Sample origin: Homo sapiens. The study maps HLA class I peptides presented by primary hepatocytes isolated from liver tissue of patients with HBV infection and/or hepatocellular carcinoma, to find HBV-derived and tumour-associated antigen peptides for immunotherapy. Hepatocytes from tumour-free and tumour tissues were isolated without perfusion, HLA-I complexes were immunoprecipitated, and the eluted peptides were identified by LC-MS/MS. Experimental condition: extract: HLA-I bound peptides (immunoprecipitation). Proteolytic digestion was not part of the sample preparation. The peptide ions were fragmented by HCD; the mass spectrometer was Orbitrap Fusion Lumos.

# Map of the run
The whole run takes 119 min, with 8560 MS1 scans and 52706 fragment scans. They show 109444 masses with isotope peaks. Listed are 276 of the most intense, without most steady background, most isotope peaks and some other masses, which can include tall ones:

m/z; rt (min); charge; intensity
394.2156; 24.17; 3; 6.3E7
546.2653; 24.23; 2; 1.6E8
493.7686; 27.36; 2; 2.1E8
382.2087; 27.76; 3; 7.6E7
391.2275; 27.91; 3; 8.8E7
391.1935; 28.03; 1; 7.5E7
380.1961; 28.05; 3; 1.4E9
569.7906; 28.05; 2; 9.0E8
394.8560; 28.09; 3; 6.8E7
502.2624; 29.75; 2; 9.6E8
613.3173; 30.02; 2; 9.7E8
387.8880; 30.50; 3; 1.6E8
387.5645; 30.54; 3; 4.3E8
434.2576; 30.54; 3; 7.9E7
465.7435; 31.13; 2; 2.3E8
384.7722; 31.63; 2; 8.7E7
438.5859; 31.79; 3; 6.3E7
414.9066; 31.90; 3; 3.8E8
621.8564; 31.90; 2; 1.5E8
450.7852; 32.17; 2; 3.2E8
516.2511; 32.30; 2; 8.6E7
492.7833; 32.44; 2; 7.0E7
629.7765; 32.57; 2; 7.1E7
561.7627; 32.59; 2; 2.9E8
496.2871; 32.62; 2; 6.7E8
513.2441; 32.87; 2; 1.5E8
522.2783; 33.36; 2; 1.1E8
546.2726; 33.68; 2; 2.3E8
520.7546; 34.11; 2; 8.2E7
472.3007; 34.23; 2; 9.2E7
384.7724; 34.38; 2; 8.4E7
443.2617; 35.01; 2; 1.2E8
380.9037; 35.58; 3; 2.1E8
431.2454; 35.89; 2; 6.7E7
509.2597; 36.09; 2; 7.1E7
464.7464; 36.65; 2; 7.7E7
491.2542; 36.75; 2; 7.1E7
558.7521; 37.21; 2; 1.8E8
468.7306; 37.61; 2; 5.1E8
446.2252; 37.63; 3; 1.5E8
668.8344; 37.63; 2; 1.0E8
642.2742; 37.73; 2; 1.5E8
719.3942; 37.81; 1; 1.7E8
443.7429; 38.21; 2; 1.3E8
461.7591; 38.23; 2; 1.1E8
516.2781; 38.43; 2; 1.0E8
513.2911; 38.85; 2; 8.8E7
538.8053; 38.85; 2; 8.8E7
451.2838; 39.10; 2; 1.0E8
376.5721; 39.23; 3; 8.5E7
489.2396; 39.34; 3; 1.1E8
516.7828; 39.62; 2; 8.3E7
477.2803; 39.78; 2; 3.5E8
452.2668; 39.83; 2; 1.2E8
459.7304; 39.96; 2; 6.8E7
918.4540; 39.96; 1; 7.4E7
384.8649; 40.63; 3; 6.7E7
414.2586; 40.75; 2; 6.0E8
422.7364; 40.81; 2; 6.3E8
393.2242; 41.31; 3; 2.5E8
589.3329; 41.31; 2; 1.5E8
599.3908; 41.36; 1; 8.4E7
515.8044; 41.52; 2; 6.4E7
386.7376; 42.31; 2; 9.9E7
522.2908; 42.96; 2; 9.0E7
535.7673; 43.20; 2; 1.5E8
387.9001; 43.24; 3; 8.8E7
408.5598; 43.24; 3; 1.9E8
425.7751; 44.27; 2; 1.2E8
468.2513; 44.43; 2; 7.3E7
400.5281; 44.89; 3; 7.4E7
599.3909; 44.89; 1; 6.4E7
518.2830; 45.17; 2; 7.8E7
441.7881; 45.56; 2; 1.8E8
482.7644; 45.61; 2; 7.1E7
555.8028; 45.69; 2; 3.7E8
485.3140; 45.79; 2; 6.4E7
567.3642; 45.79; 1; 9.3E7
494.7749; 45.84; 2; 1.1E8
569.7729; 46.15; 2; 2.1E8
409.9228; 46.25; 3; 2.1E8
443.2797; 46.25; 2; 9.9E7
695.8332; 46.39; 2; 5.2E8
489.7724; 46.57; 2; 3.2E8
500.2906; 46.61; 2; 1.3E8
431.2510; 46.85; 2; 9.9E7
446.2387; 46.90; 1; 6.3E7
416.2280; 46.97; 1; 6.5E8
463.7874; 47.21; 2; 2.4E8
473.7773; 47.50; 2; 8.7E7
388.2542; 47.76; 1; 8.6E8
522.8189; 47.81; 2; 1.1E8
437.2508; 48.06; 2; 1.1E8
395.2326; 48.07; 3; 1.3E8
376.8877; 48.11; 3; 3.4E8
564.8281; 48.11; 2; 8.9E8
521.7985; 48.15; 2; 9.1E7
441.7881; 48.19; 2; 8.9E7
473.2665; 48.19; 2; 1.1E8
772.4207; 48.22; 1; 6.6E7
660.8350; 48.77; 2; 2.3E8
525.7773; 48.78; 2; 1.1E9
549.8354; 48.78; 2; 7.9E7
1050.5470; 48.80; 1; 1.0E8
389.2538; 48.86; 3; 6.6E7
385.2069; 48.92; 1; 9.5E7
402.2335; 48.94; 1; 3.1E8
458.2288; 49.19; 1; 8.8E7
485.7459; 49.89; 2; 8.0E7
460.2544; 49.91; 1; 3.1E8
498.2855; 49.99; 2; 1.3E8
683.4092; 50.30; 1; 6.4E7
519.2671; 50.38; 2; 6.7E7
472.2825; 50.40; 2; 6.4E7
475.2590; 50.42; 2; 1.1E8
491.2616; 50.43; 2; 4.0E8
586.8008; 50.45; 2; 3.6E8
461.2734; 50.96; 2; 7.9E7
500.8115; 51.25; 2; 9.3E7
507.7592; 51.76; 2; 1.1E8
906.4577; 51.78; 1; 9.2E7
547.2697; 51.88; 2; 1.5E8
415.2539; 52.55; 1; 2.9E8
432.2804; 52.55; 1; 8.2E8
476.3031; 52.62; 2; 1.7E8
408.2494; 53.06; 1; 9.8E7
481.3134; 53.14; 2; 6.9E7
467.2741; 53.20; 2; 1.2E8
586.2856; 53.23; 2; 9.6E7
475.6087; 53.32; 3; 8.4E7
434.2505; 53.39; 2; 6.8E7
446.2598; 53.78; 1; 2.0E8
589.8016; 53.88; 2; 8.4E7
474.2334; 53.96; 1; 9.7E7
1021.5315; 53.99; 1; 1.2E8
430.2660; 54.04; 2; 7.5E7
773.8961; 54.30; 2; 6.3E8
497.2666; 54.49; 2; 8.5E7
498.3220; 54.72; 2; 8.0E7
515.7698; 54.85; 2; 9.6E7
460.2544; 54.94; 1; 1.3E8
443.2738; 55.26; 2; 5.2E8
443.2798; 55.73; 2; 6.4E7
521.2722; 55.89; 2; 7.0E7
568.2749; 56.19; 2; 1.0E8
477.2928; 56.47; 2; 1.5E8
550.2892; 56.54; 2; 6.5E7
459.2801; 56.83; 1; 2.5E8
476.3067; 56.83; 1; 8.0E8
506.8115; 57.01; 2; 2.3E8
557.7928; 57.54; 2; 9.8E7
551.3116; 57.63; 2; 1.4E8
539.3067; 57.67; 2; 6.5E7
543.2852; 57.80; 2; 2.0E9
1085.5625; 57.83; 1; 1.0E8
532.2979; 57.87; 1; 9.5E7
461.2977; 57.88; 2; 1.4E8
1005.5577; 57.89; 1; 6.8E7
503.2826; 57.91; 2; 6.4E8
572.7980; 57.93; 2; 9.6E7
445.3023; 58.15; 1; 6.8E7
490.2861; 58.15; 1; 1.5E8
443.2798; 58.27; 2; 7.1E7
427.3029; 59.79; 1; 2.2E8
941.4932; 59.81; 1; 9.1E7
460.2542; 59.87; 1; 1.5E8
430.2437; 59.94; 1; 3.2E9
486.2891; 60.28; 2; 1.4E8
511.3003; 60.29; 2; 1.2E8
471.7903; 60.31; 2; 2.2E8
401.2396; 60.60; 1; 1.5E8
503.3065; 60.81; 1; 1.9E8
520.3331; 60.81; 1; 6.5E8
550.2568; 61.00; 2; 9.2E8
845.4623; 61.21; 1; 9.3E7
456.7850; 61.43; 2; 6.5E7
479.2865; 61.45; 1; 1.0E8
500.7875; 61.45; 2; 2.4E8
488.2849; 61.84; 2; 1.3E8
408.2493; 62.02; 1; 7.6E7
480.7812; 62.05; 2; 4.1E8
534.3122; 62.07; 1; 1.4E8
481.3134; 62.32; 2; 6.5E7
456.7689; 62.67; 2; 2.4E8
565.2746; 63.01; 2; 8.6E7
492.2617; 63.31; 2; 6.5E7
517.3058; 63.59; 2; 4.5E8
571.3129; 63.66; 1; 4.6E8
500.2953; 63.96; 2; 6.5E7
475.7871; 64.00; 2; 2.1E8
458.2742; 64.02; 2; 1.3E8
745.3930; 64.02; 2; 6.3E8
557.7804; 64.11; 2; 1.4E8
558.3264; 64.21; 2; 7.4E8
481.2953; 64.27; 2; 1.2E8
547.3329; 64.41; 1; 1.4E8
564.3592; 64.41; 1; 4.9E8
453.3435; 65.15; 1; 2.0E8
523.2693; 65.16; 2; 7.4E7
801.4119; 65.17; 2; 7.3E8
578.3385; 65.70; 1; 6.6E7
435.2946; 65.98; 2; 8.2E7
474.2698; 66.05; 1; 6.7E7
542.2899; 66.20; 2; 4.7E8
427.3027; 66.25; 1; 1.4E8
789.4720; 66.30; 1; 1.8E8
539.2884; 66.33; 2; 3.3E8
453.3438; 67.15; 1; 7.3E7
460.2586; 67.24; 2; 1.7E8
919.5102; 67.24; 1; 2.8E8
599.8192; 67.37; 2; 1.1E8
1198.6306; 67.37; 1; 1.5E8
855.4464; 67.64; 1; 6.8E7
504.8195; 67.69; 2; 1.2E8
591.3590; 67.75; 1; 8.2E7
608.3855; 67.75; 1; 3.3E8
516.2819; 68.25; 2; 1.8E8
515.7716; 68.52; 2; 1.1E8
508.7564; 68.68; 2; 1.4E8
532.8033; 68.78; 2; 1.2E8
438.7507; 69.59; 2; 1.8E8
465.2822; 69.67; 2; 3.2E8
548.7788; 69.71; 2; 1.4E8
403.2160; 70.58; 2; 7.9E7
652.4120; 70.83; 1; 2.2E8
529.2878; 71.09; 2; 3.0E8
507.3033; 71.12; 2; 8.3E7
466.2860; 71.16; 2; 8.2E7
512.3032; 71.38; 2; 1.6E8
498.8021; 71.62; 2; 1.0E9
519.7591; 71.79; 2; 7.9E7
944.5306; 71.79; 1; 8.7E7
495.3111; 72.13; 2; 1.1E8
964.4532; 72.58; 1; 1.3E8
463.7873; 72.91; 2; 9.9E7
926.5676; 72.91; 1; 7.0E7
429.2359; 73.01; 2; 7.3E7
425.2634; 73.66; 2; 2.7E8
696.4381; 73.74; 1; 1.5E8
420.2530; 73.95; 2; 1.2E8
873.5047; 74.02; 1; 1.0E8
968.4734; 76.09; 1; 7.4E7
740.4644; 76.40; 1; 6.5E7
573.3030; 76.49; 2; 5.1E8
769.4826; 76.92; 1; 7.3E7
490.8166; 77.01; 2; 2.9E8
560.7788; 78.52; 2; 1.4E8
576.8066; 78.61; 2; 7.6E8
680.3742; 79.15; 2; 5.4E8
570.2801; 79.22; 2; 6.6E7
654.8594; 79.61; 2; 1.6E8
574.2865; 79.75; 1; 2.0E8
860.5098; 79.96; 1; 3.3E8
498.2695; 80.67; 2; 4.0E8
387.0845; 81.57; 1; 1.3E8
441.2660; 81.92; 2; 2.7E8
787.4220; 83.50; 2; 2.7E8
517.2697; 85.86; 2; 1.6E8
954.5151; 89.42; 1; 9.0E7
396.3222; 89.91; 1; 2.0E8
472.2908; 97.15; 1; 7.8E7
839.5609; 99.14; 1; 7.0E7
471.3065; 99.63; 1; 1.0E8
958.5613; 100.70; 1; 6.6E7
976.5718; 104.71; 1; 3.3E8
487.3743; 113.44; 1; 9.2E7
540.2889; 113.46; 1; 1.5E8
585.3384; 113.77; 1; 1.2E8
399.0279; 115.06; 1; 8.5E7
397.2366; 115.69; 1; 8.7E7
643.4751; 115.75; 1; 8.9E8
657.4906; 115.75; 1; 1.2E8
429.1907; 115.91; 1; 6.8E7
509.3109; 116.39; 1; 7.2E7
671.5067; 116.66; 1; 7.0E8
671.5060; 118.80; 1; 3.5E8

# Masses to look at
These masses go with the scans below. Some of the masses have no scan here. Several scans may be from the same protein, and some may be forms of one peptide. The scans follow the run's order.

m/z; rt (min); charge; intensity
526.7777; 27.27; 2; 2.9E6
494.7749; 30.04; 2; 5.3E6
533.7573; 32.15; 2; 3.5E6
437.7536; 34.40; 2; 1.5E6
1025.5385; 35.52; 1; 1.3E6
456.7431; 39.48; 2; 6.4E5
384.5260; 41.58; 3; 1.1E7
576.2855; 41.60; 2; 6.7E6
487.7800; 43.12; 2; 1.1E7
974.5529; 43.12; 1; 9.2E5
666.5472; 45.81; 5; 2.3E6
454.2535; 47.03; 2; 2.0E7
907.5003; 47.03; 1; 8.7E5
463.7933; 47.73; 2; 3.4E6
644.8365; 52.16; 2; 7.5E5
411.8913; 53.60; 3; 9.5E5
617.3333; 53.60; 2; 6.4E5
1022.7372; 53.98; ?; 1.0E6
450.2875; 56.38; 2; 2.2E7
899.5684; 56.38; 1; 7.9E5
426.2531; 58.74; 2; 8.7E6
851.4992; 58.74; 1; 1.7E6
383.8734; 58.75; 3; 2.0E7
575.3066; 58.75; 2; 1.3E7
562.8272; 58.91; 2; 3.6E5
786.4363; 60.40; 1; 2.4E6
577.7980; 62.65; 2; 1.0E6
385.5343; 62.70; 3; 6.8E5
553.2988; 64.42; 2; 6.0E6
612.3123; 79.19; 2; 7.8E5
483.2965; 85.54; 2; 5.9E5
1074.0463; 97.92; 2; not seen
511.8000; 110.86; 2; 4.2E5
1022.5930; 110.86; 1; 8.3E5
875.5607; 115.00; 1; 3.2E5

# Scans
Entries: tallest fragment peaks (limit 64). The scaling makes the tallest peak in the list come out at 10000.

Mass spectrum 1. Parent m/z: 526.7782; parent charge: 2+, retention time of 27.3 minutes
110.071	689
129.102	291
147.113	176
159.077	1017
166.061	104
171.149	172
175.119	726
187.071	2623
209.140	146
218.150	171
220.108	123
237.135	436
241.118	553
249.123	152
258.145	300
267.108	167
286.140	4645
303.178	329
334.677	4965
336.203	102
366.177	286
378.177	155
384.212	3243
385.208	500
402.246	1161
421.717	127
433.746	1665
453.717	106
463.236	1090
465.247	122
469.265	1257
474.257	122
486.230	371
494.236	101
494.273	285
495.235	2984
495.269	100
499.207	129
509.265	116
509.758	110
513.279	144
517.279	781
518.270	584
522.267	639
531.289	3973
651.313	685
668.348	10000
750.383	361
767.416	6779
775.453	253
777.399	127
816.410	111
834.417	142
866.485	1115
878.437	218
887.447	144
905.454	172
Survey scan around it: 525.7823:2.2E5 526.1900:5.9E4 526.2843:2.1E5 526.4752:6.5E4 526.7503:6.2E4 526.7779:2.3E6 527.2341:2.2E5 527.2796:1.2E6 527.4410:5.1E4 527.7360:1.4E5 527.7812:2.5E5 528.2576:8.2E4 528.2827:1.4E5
Leading candidate: DAVVHEVQR - confident, 99%
Protein: Cytochrome P450 2C9 (CYP2C9, P11712) (or a close relative)
Assigned peaks: y5 (668.348), y6 (767.416), y5(2+) (334.677), b3 (286.140), y4 (531.289), y6(2+) (384.212), b2 (187.071), y7(2+) (433.746), y8(2+) (469.265), y3 (402.246), y7 (866.485), a2 (159.077), y1 (175.119), immonium H (110.071), b6 (651.313), b5 (522.267), precursor-17(2+) (518.270), b4 (385.208), int. VH (237.135), b7 (750.383), y2 (303.178), a3 (258.145), int. VHE (366.177), a5 (494.273), b8 (878.437), int. HE (267.108), int. VH-28 (209.140), y4-18 (513.279), int. VVHE (465.247), int. VVH (336.203), int. HEVQ (494.236)

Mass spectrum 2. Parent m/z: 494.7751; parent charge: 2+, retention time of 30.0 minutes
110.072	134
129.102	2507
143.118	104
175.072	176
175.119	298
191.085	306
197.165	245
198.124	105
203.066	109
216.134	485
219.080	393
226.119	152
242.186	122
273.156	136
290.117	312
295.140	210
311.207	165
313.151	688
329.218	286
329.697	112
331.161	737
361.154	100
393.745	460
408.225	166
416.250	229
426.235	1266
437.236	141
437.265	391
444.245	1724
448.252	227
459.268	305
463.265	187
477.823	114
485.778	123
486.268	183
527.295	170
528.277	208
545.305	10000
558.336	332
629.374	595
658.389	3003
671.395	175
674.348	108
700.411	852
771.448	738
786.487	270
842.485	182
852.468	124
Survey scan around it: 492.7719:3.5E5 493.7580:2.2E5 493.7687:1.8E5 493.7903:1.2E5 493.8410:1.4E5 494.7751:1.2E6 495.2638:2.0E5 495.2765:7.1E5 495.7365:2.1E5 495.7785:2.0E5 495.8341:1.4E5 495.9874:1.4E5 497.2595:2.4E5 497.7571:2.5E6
Leading candidate: DSKLPSSVR - probable, 95%
Protein: WD repeat-containing protein 37 (WDR37, Q9Y2I8)
Assigned peaks: y5 (545.305), y6 (658.389), b4 (444.245), b4-18 (426.235), b3 (331.161), b3-18 (313.151), int. SK (216.134), y7(2+) (393.745), y8(2+) (437.265), y1 (175.119), int. SKL (329.218), y7 (786.487), a4 (416.250), y4 (448.252), y5-17 (528.277), a2 (175.072), y5-18 (527.295), int. SKL-18 (311.207), y5(2+) (273.156), int. KL (242.186), y6(2+) (329.697), b2 (203.066), int. SK-18 (198.124)

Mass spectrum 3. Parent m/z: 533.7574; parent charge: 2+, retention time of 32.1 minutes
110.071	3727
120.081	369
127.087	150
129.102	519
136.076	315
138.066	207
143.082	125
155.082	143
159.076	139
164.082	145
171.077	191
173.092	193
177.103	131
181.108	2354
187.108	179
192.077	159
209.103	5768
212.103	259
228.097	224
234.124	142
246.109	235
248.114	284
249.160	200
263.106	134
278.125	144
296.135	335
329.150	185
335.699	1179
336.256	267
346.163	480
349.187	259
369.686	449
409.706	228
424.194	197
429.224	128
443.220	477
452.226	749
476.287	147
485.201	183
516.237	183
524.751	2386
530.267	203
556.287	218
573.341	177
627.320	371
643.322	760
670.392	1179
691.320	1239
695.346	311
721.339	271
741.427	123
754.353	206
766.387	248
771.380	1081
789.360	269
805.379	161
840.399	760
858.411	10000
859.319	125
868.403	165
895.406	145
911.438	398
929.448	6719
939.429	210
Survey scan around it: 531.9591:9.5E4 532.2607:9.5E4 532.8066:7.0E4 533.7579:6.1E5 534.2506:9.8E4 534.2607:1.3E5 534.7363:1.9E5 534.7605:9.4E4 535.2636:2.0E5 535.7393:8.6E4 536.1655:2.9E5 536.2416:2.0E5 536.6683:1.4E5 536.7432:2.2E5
Leading candidate: HASQSARFY - confident, 99%
Protein: Arginine-glutamic acid dipeptide repeats protein (RERE, Q9P2R6)
Assigned peaks: y7 (858.411), y8 (929.448), b2 (209.103), immonium H (110.071), precursor-18(2+) (524.751), a2 (181.108), y6 (771.380), y5 (643.322), y7-18 (840.399), b8(2+) (443.220), b7(2+) (369.686), y8-18 (911.438), immonium F (120.081), b3 (296.135), immonium Y (136.076), b7-17 (721.339), y4 (556.287), y6-17 (754.353), b4 (424.194), y2 (329.150), b8-17 (868.403), b3-18 (278.125), int. AS (159.076)

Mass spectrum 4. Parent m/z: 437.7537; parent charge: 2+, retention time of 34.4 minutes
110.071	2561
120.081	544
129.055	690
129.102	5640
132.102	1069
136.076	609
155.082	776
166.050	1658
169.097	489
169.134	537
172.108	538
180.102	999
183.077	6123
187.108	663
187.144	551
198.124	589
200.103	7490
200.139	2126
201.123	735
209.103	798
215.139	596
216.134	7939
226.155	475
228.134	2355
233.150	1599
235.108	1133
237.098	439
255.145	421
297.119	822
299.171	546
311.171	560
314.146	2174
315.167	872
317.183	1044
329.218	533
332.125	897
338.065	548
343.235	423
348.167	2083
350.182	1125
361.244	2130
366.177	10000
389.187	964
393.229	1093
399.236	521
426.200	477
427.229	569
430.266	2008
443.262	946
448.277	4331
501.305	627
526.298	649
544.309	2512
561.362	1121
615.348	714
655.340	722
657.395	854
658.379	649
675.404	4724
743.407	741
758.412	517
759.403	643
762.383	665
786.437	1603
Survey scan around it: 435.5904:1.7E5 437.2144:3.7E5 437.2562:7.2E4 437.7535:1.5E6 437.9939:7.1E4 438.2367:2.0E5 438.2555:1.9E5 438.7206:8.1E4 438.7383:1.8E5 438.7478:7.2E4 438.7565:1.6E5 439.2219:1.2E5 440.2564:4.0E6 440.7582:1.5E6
Leading candidate: AQNISKTI - confident, 99%
Protein: Prohibitin-2 (PHB2, Q99623)
Assigned peaks: int. SK (216.134), b2 (200.103), b2-17 (183.077), y6 (675.404), y4 (448.277), int. NI (228.134), b3 (314.146), y3 (361.244), int. NI-28 (200.139), y4-18 (430.266), y7-17 (786.437), y2 (233.150), y5 (561.362), y7-18(2+) (393.229), y1 (132.102), int. SKT (317.183), int. NISK (443.262), int. NIS (315.167), y6-18 (657.395), b3-17 (297.119), b7 (743.407), int. IS (201.123), y6-17 (658.379), y2-18 (215.139), int. SK-18 (198.124), b4 (427.229), int. SKT-18 (299.171), a2 (172.108), int. ISK (329.218), a4 (399.236), y3-18 (343.235)

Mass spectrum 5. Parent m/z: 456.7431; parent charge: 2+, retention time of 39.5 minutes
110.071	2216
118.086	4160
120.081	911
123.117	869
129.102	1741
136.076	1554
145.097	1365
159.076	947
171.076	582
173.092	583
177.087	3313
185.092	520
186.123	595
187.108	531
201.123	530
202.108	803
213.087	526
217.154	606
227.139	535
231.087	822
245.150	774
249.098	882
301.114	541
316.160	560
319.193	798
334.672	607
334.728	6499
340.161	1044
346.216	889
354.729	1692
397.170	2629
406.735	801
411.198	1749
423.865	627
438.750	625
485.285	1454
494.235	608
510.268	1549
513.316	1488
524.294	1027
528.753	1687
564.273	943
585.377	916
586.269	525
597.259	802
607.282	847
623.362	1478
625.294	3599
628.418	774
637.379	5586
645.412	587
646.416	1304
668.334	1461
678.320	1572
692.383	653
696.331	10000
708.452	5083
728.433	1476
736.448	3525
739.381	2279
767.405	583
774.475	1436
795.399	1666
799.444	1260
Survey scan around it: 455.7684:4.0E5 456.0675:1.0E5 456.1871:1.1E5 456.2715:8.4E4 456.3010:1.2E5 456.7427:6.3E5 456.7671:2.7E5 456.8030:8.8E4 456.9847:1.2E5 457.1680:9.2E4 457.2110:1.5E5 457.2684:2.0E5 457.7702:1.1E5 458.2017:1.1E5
Leading candidate: TTHAVDAVV - confident, 99%
Protein: Protein mono-ADP-ribosyltransferase PARP9 (PARP9, Q8IXQ6)
Assigned peaks: b7 (696.331), y1 (118.086), b6 (625.294), immonium H (110.071), b4 (411.198), b8 (795.399), b7-18 (678.320), b5 (510.268), a7 (668.334), b3 (340.161), b6-18 (607.282), y2 (217.154), a8 (767.405), b2-18 (185.092)

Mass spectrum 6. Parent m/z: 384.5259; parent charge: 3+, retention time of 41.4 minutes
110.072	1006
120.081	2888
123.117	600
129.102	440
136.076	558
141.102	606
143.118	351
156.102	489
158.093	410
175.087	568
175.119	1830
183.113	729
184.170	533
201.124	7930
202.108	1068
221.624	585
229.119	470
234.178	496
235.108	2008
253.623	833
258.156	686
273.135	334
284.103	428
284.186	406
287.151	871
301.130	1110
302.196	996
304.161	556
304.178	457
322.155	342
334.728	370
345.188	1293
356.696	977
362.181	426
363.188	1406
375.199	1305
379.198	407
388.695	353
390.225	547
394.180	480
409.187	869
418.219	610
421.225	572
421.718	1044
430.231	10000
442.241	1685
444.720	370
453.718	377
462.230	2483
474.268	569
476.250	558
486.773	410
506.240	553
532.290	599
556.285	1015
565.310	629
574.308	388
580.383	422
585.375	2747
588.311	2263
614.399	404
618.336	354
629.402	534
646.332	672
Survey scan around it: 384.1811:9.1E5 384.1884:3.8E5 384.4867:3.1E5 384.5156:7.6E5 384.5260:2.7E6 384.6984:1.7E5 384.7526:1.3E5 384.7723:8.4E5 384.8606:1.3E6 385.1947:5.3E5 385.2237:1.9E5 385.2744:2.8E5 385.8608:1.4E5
Leading candidate: DLFRNPSM[Oxidation]R - confident, 99%
Protein: Solute carrier family 22 member 10 (SLC22A10, Q63ZE4)
Assigned peaks: y7-64(2+) (430.231), a2 (201.124), immonium F (120.081), y7(2+) (462.230), y1 (175.119), y4-64 (442.241), b6-18(2+) (363.188), y3-64 (345.188), y5-64 (556.285), y6-64(2+) (356.696), y3 (409.187), y4(2+) (253.623), y2-64 (258.156), b5 (646.332), int. FRN (418.219), b4 (532.290), y4-64(2+) (221.624), y4 (506.240), b2 (229.119), y1-17 (158.093), y7-17(2+) (453.718), a5 (618.336), y6(2+) (388.695), y2 (322.155)

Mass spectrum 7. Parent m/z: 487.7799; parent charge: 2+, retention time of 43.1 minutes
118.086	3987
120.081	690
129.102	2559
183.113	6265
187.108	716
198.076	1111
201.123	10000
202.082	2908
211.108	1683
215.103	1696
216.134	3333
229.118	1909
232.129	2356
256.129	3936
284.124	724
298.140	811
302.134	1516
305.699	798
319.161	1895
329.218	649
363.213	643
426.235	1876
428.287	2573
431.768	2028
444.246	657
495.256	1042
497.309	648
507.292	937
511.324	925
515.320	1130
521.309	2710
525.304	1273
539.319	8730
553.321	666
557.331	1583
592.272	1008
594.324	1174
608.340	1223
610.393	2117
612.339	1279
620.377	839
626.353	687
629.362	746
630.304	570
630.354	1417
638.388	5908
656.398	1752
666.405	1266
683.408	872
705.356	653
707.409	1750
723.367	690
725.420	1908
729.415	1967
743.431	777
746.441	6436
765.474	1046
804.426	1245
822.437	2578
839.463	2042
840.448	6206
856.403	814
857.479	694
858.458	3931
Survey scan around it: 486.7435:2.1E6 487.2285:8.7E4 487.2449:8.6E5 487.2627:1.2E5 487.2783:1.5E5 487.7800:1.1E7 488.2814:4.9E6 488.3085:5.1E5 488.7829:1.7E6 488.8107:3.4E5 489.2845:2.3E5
Leading candidate: EVSKIVSNV - confident, 99%
Protein: Tubulin-specific chaperone cofactor E-like protein (TBCEL, Q5QJ74)
Assigned peaks: a2 (201.123), b5-18 (539.319), y7 (746.441), b8-17 (840.448), b6-18 (638.388), y1 (118.086), int. SK (216.134), int. SN (202.082), int. VSKI (428.287), y2 (232.129), b8-18 (839.463), y7-17 (729.415), b2 (229.118), b7-18 (725.420), y3 (319.161), b4-18 (426.235), b6 (656.398), y2-17 (215.103), b2-18 (211.108), b5 (557.331), y3-17 (302.134), b3-18 (298.140), b7 (743.431), int. VS (187.108), b8 (857.479), b4 (444.246), int. SKI (329.218), b7-18(2+) (363.213)

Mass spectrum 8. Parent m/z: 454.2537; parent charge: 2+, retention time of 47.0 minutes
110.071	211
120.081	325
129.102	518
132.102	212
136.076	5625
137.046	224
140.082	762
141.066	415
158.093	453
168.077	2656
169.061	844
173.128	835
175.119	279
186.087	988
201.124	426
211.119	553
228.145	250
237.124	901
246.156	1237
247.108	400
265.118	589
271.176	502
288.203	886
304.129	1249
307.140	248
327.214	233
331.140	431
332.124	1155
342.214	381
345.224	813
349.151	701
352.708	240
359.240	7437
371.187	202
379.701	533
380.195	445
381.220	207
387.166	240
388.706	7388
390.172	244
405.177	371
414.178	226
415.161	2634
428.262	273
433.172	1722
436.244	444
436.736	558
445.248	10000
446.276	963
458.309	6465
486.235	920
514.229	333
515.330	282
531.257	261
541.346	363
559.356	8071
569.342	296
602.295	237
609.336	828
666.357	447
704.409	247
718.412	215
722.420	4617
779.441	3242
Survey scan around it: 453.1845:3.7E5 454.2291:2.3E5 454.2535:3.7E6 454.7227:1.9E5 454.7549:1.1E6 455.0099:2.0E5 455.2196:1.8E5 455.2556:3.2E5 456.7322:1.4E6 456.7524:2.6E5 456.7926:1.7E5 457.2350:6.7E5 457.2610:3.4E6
Leading candidate: QGYTVARI - confident, 99%
Protein: Protein sel-1 homolog 1 (SEL1L, Q9UBV2)
Assigned peaks: precursor-18(2+) (445.248), y5 (559.356), y3 (359.240), b7(2+) (388.706), y4 (458.309), immonium Y (136.076), y6 (722.420), y7 (779.441), b2-18 (168.077), b4-17 (433.172), b3-17 (332.124), b2 (186.087), int. YT-28 (237.124), y2 (288.203), b2-17 (169.061), int. TV-28 (173.128), b3 (349.151), int. YT (265.118), b7-18(2+) (379.701), y2-17 (271.176), a2 (158.093), b7-17(2+) (380.195), b3-18 (331.140), int. TV (201.124), int. YT-18 (247.108), y3-17 (342.214), y5-18 (541.346), int. TVAR (428.262), b5-18 (531.257), int. AR (228.145), y6-18 (704.409), y6-18(2+) (352.708), b6-18 (602.295), int. VAR (327.214), y1 (132.102), y7-18(2+) (381.220)

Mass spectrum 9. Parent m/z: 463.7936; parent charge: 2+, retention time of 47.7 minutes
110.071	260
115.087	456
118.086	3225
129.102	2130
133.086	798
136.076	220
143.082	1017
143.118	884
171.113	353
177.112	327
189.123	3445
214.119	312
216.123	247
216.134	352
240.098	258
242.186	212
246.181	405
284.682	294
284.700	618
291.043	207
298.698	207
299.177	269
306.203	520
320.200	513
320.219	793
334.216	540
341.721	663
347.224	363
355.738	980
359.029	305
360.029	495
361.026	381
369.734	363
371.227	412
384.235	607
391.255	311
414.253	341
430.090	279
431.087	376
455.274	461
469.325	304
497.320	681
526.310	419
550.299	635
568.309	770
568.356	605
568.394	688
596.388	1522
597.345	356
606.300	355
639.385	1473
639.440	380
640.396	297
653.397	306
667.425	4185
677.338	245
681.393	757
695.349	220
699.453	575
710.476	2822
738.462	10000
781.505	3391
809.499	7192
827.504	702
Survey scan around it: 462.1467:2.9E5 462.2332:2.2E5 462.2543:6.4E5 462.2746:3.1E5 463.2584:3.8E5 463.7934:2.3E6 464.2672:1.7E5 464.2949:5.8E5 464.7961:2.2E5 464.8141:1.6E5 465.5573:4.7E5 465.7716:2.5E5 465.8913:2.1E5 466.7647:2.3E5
Leading candidate: VQRLVAAAV - confident, 99%
Protein: Transmembrane protein 204 (TMEM204, Q9BSN7)
Assigned peaks: b7 (738.462), b8 (809.499), b6 (667.425), y2 (189.123), a8 (781.505), y1 (118.086), b5 (596.388), int. AA (143.082), y8 (827.504), a5 (568.394), b4 (497.320), b3 (384.235), y7 (699.453), b6(2+) (334.216), int. AA-28 (115.087), b7(2+) (369.734), y2-18 (171.113), int. AAA (214.119), a4 (469.325), b5(2+) (298.698)

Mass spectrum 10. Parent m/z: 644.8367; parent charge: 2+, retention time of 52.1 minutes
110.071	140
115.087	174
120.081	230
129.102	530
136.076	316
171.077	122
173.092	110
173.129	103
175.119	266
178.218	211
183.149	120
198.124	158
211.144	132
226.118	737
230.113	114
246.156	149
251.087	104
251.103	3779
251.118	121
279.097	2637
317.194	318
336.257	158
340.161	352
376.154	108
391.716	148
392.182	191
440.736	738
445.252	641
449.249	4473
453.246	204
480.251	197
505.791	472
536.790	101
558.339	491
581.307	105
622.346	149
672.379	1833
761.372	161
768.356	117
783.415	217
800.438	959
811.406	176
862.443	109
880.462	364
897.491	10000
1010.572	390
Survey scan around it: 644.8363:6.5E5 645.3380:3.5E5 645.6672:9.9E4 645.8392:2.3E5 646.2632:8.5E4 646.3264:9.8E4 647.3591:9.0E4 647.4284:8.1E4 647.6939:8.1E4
Leading candidate: DYLPQNIQAAR - confident, 99%
Protein: Protein sel-1 homolog 1 (SEL1L, Q9UBV2)
Assigned peaks: y8 (897.491), y8(2+) (449.249), a2 (251.103), b2 (279.097), y6 (672.379), y7 (800.438), y8-17(2+) (440.736), int. PQ (226.118), y4 (445.252), y5 (558.339), y9(2+) (505.791), y9 (1010.572), y8-17 (880.462), int. PQN (340.161), y3 (317.194), immonium Y (136.076), y1 (175.119), y7-17 (783.415), int. LPQN (453.246), b3 (392.182), int. PQ-28 (198.124), y2 (246.156), int. LP (211.144), int. LP-28 (183.149), int. PQNIQ (581.307)

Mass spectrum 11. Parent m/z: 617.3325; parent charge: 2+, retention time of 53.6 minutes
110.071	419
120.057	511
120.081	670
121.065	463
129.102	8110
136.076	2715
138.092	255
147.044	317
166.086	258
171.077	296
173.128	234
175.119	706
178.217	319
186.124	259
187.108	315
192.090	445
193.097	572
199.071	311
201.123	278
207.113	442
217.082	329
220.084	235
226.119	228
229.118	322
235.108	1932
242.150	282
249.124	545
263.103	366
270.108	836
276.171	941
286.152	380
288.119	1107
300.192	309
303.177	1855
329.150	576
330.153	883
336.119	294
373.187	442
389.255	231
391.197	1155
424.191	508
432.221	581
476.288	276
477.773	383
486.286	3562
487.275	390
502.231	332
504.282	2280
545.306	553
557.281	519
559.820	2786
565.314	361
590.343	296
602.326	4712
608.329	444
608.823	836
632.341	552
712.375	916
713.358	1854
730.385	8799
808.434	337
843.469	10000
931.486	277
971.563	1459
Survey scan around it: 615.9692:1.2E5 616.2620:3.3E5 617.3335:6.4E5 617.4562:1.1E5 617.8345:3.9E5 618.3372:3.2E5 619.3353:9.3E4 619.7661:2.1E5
Leading candidate: DFKIQGLEQR - confident, 99%
Protein: Paxillin (PXN, P49023)
Assigned peaks: y7 (843.469), y6 (730.385), y5 (602.326), y8(2+) (486.286), y9(2+) (559.820), b4 (504.282), a2 (235.108), y2 (303.177), y6-17 (713.358), y8 (971.563), b3 (391.197), int. FK (276.171), y6-18 (712.375), precursor-17(2+) (608.823), y1 (175.119), immonium F (120.081), y3 (432.221), y4 (545.306), b5 (632.341), precursor-18(2+) (608.329), b3-18 (373.187), y8-17(2+) (477.773), y2-17 (286.152), b2 (263.103), int. IQ (242.150), b8 (931.486), a4 (476.288), int. FKI (389.255)

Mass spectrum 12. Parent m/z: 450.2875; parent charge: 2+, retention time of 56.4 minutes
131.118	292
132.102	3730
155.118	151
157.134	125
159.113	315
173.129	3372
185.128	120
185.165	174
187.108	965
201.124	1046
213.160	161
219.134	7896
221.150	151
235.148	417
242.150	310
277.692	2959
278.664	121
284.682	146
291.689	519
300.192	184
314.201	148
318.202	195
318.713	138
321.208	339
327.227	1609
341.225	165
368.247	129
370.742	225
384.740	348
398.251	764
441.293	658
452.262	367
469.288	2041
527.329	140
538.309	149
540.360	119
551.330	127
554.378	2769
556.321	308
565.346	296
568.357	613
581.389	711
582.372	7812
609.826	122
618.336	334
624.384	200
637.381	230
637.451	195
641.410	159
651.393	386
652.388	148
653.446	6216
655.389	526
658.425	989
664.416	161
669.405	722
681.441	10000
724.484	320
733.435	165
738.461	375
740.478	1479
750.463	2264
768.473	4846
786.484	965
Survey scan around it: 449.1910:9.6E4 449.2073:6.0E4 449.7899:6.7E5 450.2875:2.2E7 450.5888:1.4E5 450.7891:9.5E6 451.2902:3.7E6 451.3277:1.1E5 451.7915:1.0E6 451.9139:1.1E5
Leading candidate: LQRAIVSI - confident, 99%
Protein: Protein mono-ADP-ribosyltransferase PARP9 (PARP9, Q8IXQ6)
Assigned peaks: b6 (681.441), y2 (219.134), b5 (582.372), a6 (653.446), b7 (768.473), y1 (132.102), a5 (554.378), b7-18 (750.463), b4 (469.288), a7 (740.478), y2-18 (201.124), y6 (658.425), int. VS (187.108), y7 (786.484), b3 (398.251), a4 (441.293), b5(2+) (291.689), b4(2+) (235.148), b4-17 (452.262), b7(2+) (384.740), int. VS-28 (159.113), b2 (242.150), b5-17 (565.346), y3 (318.202), y3-18 (300.192), int. IV-28 (185.165), b6(2+) (341.225), int. IV (213.160), b6-17 (664.416), int. AI-28 (157.134), int. AI (185.128)

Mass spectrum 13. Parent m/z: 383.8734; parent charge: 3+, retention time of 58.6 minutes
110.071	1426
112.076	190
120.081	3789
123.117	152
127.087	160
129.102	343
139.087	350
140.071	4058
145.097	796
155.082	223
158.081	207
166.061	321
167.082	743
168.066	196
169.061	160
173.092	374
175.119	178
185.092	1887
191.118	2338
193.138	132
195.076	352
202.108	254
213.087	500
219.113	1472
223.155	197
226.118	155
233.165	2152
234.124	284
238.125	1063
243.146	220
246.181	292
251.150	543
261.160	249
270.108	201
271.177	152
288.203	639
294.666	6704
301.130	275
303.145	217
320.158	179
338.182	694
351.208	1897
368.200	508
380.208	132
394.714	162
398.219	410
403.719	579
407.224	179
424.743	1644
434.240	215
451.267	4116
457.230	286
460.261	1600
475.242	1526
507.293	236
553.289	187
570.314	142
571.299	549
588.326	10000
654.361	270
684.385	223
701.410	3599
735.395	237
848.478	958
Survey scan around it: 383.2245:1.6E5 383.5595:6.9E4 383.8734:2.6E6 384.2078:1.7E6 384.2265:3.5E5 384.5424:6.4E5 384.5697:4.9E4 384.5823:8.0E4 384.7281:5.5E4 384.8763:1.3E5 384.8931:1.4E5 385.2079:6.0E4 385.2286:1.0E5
Leading candidate: ETAFIHYRL - confident, 99%
Protein: Protein sel-1 homolog 1 (SEL1L, Q9UBV2)
Assigned peaks: y4 (588.326), y4(2+) (294.666), y3 (451.267), immonium F (120.081), y5 (701.410), int. AF-28 (191.118), int. FI-28 (233.165), y5(2+) (351.208), y6(2+) (424.743), y7(2+) (460.261), int. AF (219.113), immonium H (110.071), y6 (848.478), int. TA-28 (145.097), y2 (288.203), y4-17 (571.299), int. IH (251.150), b2-18 (213.087), int. FIH (398.219), int. TA (173.092), int. HYR (457.230), int. HY (301.130), int. FI (261.160), int. TA-18 (155.082), y5-17 (684.385), y3-17 (434.240), int. IH-28 (223.155), int. TAF (320.158), y2-17 (271.177), y4-18 (570.314)

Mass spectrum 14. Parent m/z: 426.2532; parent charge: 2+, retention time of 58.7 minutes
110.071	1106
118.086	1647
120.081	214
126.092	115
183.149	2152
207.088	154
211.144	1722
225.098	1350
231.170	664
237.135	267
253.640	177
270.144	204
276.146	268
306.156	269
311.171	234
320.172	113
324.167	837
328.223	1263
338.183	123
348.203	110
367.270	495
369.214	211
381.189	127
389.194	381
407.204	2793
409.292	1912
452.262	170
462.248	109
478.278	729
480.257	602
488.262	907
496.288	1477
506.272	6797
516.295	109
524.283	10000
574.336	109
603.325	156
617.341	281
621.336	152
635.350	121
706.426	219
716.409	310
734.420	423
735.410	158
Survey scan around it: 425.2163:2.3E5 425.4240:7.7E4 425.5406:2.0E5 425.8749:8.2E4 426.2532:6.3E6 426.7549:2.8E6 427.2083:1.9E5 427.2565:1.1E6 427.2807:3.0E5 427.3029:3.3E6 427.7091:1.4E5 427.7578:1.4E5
Leading candidate: HSVTVPLV - confident, 99%
Protein: Vacuolar protein sorting-associated protein 72 homolog (VPS72, Q15906)
Assigned peaks: b5 (524.283), b5-18 (506.272), b4-18 (407.204), int. PL-28 (183.149), int. PL (211.144), y1 (118.086), a5 (496.288), b2 (225.098), y3 (328.223), immonium H (110.071), b3 (324.167), y2 (231.170), b7 (734.420), b7-18 (716.409), b3-18 (306.156), b6(2+) (311.171), a7 (706.426), b5-18(2+) (253.640), b6-18 (603.325), b2-18 (207.088), b6 (621.336)

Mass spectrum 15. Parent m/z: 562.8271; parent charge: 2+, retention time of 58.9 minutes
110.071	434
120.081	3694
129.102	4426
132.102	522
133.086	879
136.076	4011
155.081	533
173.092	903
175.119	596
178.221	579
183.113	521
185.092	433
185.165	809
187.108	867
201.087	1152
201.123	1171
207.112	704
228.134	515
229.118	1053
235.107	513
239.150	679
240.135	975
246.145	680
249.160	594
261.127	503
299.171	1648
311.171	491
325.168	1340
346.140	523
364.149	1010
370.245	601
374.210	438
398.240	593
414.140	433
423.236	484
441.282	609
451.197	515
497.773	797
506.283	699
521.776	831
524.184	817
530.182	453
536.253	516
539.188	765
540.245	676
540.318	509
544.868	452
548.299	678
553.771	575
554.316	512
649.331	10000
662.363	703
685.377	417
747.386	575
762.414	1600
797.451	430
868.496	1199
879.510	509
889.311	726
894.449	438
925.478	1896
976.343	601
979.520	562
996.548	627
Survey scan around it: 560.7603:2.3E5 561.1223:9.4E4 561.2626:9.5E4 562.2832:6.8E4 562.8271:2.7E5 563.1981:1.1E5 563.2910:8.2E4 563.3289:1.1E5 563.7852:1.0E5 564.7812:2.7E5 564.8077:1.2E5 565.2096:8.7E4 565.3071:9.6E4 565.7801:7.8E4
Leading candidate: KQALKYFNL - confident, 99%
Protein: Protein sel-1 homolog 1 (SEL1L, Q9UBV2)
Assigned peaks: immonium Y (136.076), immonium F (120.081), y7 (868.496), y2-17 (229.118), b2-17 (240.135), y2 (246.145), b2-18 (239.150), y8 (996.548), b4 (441.282), y8-17 (979.520), y1 (132.102), y2-18 (228.134), precursor-17(2+) (554.316), b7 (879.510), b3-17 (311.171), y6 (797.451)
Another precursor seems to contribute: EAYLPETFR (2+, m/z 563.28): y1 (175.119), b2 (201.087), b3 (364.149), y3 (423.236), y5 (649.331), y6 (762.414), y7 (925.478)

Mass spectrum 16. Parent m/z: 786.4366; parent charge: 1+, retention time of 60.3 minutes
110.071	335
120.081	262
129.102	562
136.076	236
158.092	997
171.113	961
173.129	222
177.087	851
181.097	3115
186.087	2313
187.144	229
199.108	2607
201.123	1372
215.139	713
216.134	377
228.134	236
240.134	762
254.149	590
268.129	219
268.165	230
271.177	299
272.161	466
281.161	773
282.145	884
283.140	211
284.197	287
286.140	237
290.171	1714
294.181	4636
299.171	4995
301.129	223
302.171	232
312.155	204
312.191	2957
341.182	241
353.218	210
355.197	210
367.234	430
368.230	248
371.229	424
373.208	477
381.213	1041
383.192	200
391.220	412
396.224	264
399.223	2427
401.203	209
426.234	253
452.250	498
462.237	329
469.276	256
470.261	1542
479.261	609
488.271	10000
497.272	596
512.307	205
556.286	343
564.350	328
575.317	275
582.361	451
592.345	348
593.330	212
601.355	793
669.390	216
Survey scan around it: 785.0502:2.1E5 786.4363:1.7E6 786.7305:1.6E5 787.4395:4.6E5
Leading candidate: NALPTLSA - confident, 99%
Protein: TBC1 domain family member 15 (TBC1D15, Q8TC07)
Assigned peaks: y5 (488.271), b3 (299.171), int. LPT-18 (294.181), int. PT-18 (181.097), int. LPT (312.191), int. PT (199.108), int. PTLS (399.223), b2 (186.087), y3 (290.171), y5-18 (470.261), int. LS (201.123), a2 (158.092), int. PT-28 (171.113), y2 (177.087), y6 (601.355), int. TL (215.139), b5-18 (479.261), b5 (497.272), y4-18 (373.208), y3-18 (272.161), y4 (391.220), b6-18 (592.345), a3 (271.177), b4 (396.224), a5 (469.276), a4 (368.230), int. TLS (302.171), int. TL-28 (187.144), int. LS-28 (173.129), b6-17 (593.330)

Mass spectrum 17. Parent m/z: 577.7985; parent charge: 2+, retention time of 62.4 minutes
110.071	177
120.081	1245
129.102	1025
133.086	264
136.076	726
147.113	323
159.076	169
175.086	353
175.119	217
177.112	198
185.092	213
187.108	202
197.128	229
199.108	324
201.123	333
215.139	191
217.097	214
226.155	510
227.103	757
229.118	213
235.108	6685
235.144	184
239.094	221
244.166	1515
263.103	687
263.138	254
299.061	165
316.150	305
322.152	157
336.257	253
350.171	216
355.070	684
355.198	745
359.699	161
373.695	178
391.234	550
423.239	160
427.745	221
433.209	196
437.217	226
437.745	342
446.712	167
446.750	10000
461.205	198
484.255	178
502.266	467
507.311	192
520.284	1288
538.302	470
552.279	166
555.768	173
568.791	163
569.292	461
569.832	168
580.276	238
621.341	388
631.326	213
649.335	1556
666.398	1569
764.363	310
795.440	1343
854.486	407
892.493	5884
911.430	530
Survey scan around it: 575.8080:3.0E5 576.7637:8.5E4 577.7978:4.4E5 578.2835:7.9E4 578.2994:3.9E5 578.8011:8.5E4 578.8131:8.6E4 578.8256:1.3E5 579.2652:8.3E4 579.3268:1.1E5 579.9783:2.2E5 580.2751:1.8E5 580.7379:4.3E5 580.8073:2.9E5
Leading candidate: DFPEKFFPK - confident, 99%
Protein: 3-phosphoinositide-dependent protein kinase 1 (PDPK1, O15530) (or a close relative)
Assigned peaks: y7(2+) (446.750), a2 (235.108), y7 (892.493), y5 (666.398), int. PEKFF (649.335), y2 (244.166), y6 (795.440), y8(2+) (520.284), immonium F (120.081), y1-18 (129.102), int. PE (227.103), int. PEK (355.198), b2 (263.103), y3 (391.234), b7 (911.430), y2-18 (226.155), y4 (538.302), int. FPEK (502.266), y7-18(2+) (437.745), int. PE-28 (199.108), y1 (147.113), b6 (764.363), int. EKFF (552.279), precursor-18(2+) (568.791), int. KFF (423.239)

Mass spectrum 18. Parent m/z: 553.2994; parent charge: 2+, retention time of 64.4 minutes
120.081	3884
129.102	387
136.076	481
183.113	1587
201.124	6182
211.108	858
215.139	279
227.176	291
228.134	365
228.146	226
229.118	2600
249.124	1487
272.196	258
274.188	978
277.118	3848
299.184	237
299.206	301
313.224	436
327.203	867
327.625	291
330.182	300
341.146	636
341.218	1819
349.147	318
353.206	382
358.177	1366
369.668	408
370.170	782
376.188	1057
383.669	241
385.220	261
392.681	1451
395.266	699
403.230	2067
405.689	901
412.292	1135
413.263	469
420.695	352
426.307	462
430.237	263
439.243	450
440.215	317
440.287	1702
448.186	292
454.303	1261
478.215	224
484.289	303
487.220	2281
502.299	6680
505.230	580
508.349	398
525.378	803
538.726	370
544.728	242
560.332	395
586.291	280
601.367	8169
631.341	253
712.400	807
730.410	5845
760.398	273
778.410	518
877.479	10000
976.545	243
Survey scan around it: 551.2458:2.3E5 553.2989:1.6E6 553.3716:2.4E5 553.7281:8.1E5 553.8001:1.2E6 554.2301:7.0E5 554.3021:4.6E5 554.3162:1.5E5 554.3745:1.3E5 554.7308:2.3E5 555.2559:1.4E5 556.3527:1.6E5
Leading candidate: EVFEVVERV - confident, 99%
Protein: Probable helicase with zinc finger domain (HELZ, P42694)
Assigned peaks: y7 (877.479), y5 (601.367), y4 (502.299), a2 (201.124), y6 (730.410), immonium F (120.081), int. FE (277.118), b2 (229.118), b4-18 (487.220), y3 (403.230), int. FE-28 (249.124), b3-18 (358.177), b3 (376.188), y2 (274.188), b2-18 (211.108), y6-18 (712.400), b4 (505.230), y7(2+) (439.243), y4-18 (484.289), b5-18 (586.291), y7-18(2+) (430.237), y3-18 (385.220), y8 (976.545)

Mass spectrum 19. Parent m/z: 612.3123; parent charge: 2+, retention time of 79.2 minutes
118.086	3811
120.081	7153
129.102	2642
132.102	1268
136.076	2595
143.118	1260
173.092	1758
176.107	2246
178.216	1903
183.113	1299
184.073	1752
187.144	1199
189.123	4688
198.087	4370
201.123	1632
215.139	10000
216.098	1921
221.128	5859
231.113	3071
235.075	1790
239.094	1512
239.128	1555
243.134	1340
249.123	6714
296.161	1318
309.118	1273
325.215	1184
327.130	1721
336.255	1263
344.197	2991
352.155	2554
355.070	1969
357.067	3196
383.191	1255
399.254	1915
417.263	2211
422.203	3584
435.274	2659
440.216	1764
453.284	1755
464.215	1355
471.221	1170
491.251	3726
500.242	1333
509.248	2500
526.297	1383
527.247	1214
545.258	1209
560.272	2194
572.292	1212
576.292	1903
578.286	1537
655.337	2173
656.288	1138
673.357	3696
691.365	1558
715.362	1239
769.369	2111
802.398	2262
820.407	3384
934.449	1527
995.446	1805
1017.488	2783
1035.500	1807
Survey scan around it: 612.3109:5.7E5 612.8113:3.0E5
Leading candidate: FTIESLENTAV - confident, 99%
Protein: Cytochrome P450 2C9 (CYP2C9, P11712)
Assigned peaks: immonium F (120.081), b2 (249.123), a2 (221.128), y2 (189.123), y1 (118.086), b4 (491.251), b6-18 (673.357), b7 (820.407), b2-18 (231.113), b3-18 (344.197), b9-18 (1017.488), b7-18 (802.398), b5-18 (560.272), b9 (1035.500), b6 (691.365), b5 (578.286), b8 (934.449), y7-18 (715.362)

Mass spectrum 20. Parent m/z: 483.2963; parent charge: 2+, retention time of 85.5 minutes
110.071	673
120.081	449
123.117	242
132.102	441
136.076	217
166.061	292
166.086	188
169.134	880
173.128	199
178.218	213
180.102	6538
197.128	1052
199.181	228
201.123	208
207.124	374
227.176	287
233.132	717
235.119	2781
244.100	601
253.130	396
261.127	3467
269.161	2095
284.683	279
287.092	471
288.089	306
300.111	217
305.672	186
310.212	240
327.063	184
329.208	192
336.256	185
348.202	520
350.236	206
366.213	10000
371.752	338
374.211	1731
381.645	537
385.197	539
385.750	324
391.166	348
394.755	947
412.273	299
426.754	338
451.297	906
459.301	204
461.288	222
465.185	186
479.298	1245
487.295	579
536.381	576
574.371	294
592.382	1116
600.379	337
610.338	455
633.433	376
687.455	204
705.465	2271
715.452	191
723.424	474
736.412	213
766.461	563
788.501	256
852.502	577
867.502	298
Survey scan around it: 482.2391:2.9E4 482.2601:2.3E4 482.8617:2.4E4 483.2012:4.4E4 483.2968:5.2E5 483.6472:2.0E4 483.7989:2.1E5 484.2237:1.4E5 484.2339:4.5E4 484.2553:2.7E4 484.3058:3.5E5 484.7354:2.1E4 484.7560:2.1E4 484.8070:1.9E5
Leading candidate: LM[Oxidation]LLIPHI - confident, 99%
Protein: Solute carrier family 22 member 10 (SLC22A10, Q63ZE4)
Assigned peaks: y3 (366.213), b2 (261.127), int. PH (235.119), y6 (705.465), y2 (269.161), b3 (374.211), y4 (479.298), y5 (592.382), b2-64 (197.128), y7-64(2+) (394.755), precursor-64(2+) (451.297), a2 (233.132), immonium H (110.071), b4 (487.295), y7 (852.502), b5-64 (536.381), y3-18 (348.202), y1 (132.102), b6-64 (633.433), int. PH-28 (207.124), y7(2+) (426.754), b5 (600.379), int. LL (227.176), y7-64 (788.501), b3-64 (310.212), int. LL-28 (199.181), y4-18 (461.288), a4 (459.301)

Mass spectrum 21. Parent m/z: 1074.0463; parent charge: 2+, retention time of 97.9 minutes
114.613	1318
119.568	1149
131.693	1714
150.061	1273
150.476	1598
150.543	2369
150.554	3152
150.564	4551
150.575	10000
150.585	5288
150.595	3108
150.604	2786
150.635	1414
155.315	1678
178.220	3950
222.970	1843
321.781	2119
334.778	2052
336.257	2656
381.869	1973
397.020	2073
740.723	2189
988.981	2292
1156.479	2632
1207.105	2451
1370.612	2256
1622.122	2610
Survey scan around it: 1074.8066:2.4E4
Leading candidate: no reliable match

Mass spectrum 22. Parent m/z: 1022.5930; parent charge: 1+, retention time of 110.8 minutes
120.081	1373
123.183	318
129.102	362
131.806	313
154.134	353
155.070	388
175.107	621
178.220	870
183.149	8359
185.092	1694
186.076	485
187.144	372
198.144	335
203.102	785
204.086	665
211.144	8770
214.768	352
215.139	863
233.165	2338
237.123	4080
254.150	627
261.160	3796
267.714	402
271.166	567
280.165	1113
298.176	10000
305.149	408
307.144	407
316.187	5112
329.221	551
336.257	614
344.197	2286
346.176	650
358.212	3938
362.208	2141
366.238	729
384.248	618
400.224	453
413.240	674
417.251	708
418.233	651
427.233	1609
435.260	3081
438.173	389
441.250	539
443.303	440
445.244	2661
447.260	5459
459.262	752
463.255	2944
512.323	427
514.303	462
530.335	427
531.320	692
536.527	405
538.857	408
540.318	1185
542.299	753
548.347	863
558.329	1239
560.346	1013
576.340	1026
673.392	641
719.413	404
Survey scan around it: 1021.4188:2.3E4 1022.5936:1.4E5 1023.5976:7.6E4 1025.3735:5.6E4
Leading candidate: TTLFLPIFA - confident, 99%
Protein: Na(+)/citrate cotransporter (SLC13A5, Q86YT5)
Assigned peaks: y4 (447.260), b3 (316.187), y2 (237.123), int. FLP (358.212), a4 (435.260), b4 (463.255), b4-18 (445.244), int. TLF-18 (344.197), int. TLF (362.208), immonium F (120.081), b5-18 (558.329), b5 (576.340), y5 (560.346), a5 (548.347), b2 (203.102), b6 (673.392), a2 (175.107)

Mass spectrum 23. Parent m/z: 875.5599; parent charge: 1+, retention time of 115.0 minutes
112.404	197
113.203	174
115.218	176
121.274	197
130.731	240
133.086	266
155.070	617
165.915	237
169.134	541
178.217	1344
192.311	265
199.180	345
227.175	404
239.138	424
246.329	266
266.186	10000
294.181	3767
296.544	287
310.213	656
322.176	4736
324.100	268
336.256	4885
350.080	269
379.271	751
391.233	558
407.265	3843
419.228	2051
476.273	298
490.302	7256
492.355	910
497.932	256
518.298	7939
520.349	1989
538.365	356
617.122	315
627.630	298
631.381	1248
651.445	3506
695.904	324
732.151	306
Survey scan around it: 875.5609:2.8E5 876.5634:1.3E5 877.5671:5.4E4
Leading candidate: [Gln->pyro-Glu]-QLPPVLII - probable, 90%
Protein: Probable helicase with zinc finger domain (HELZ, P42694)
Assigned peaks: b5 (518.298), a5 (490.302), b3 (322.176), int. LPPV (407.265), a3 (294.181), y6 (651.445), b4 (419.228), int. PPVLI (520.349), b6 (631.381), int. PVL (310.213), a4 (391.233), y2-18 (227.175)

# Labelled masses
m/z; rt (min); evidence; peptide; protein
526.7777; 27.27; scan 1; DAVVHEVQR; CYP2C9 (or a close relative)
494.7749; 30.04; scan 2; DSKLPSSVR; WDR37
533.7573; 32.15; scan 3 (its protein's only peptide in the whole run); HASQSARFY; RERE (rests on one peptide)
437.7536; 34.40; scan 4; AQNISKTI; PHB2
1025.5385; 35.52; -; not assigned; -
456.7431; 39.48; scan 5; TTHAVDAVV; PARP9
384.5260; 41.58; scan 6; DLFRNPSM[Oxidation]R; SLC22A10
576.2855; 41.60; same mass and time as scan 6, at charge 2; DLFRNPSM[Oxidation]R; SLC22A10
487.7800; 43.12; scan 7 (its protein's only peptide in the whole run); EVSKIVSNV; TBCEL (rests on one peptide)
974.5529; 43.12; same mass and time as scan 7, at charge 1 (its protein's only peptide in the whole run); EVSKIVSNV; TBCEL (rests on one peptide)
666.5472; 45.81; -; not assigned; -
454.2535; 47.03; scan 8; QGYTVARI; SEL1L
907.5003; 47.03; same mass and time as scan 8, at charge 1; QGYTVARI; SEL1L
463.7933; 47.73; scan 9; VQRLVAAAV; TMEM204
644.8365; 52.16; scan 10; DYLPQNIQAAR; SEL1L
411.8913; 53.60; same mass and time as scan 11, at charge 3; DFKIQGLEQR; PXN
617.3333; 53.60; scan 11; DFKIQGLEQR; PXN
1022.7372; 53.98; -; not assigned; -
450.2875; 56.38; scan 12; LQRAIVSI; PARP9
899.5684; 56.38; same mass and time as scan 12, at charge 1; LQRAIVSI; PARP9
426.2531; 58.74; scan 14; HSVTVPLV; VPS72
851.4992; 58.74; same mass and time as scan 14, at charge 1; HSVTVPLV; VPS72
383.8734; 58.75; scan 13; ETAFIHYRL; SEL1L
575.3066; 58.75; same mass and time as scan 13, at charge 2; ETAFIHYRL; SEL1L
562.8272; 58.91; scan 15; KQALKYFNL; SEL1L
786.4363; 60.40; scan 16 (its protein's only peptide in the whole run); NALPTLSA; TBC1D15 (rests on one peptide)
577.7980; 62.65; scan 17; DFPEKFFPK; PDPK1 (or a close relative)
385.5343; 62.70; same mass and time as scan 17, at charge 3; DFPEKFFPK; PDPK1 (or a close relative)
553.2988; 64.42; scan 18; EVFEVVERV; HELZ
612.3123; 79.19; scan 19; FTIESLENTAV; CYP2C9
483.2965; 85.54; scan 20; LM[Oxidation]LLIPHI; SLC22A10
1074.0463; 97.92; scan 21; not assigned; -
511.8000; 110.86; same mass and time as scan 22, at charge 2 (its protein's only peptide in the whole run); TTLFLPIFA; SLC13A5 (rests on one peptide)
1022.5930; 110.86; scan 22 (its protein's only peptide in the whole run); TTLFLPIFA; SLC13A5 (rests on one peptide)
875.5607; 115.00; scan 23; [Gln->pyro-Glu]-QLPPVLII; HELZ

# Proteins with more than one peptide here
- Scans 1 and 19: 2 peptides of Cytochrome P450 2C9 (CYP2C9, P11712). These scans cover residues 282-292 and 349-357 of its 490 residues. 1 of the peptides could also come from a close relative.
- Scans 5 and 12: 2 peptides of Protein mono-ADP-ribosyltransferase PARP9 (PARP9, Q8IXQ6). These scans cover residues 128-136 and 213-220 of its 854 residues.
- Scans 6 and 20: 2 peptides of Solute carrier family 22 member 10 (SLC22A10, Q63ZE4). These scans cover residues 28-35 and 339-347 of its 541 residues.
- Scans 8, 10, 13 and 15: 4 peptides of Protein sel-1 homolog 1 (SEL1L, Q9UBV2). These scans cover residues 233-243, 504-512, 624-631 and 648-656 of its 794 residues.
- Scans 18 and 23: 2 peptides of Probable helicase with zinc finger domain (HELZ, P42694). These scans cover residues 660-667 and 923-931 of its 1942 residues.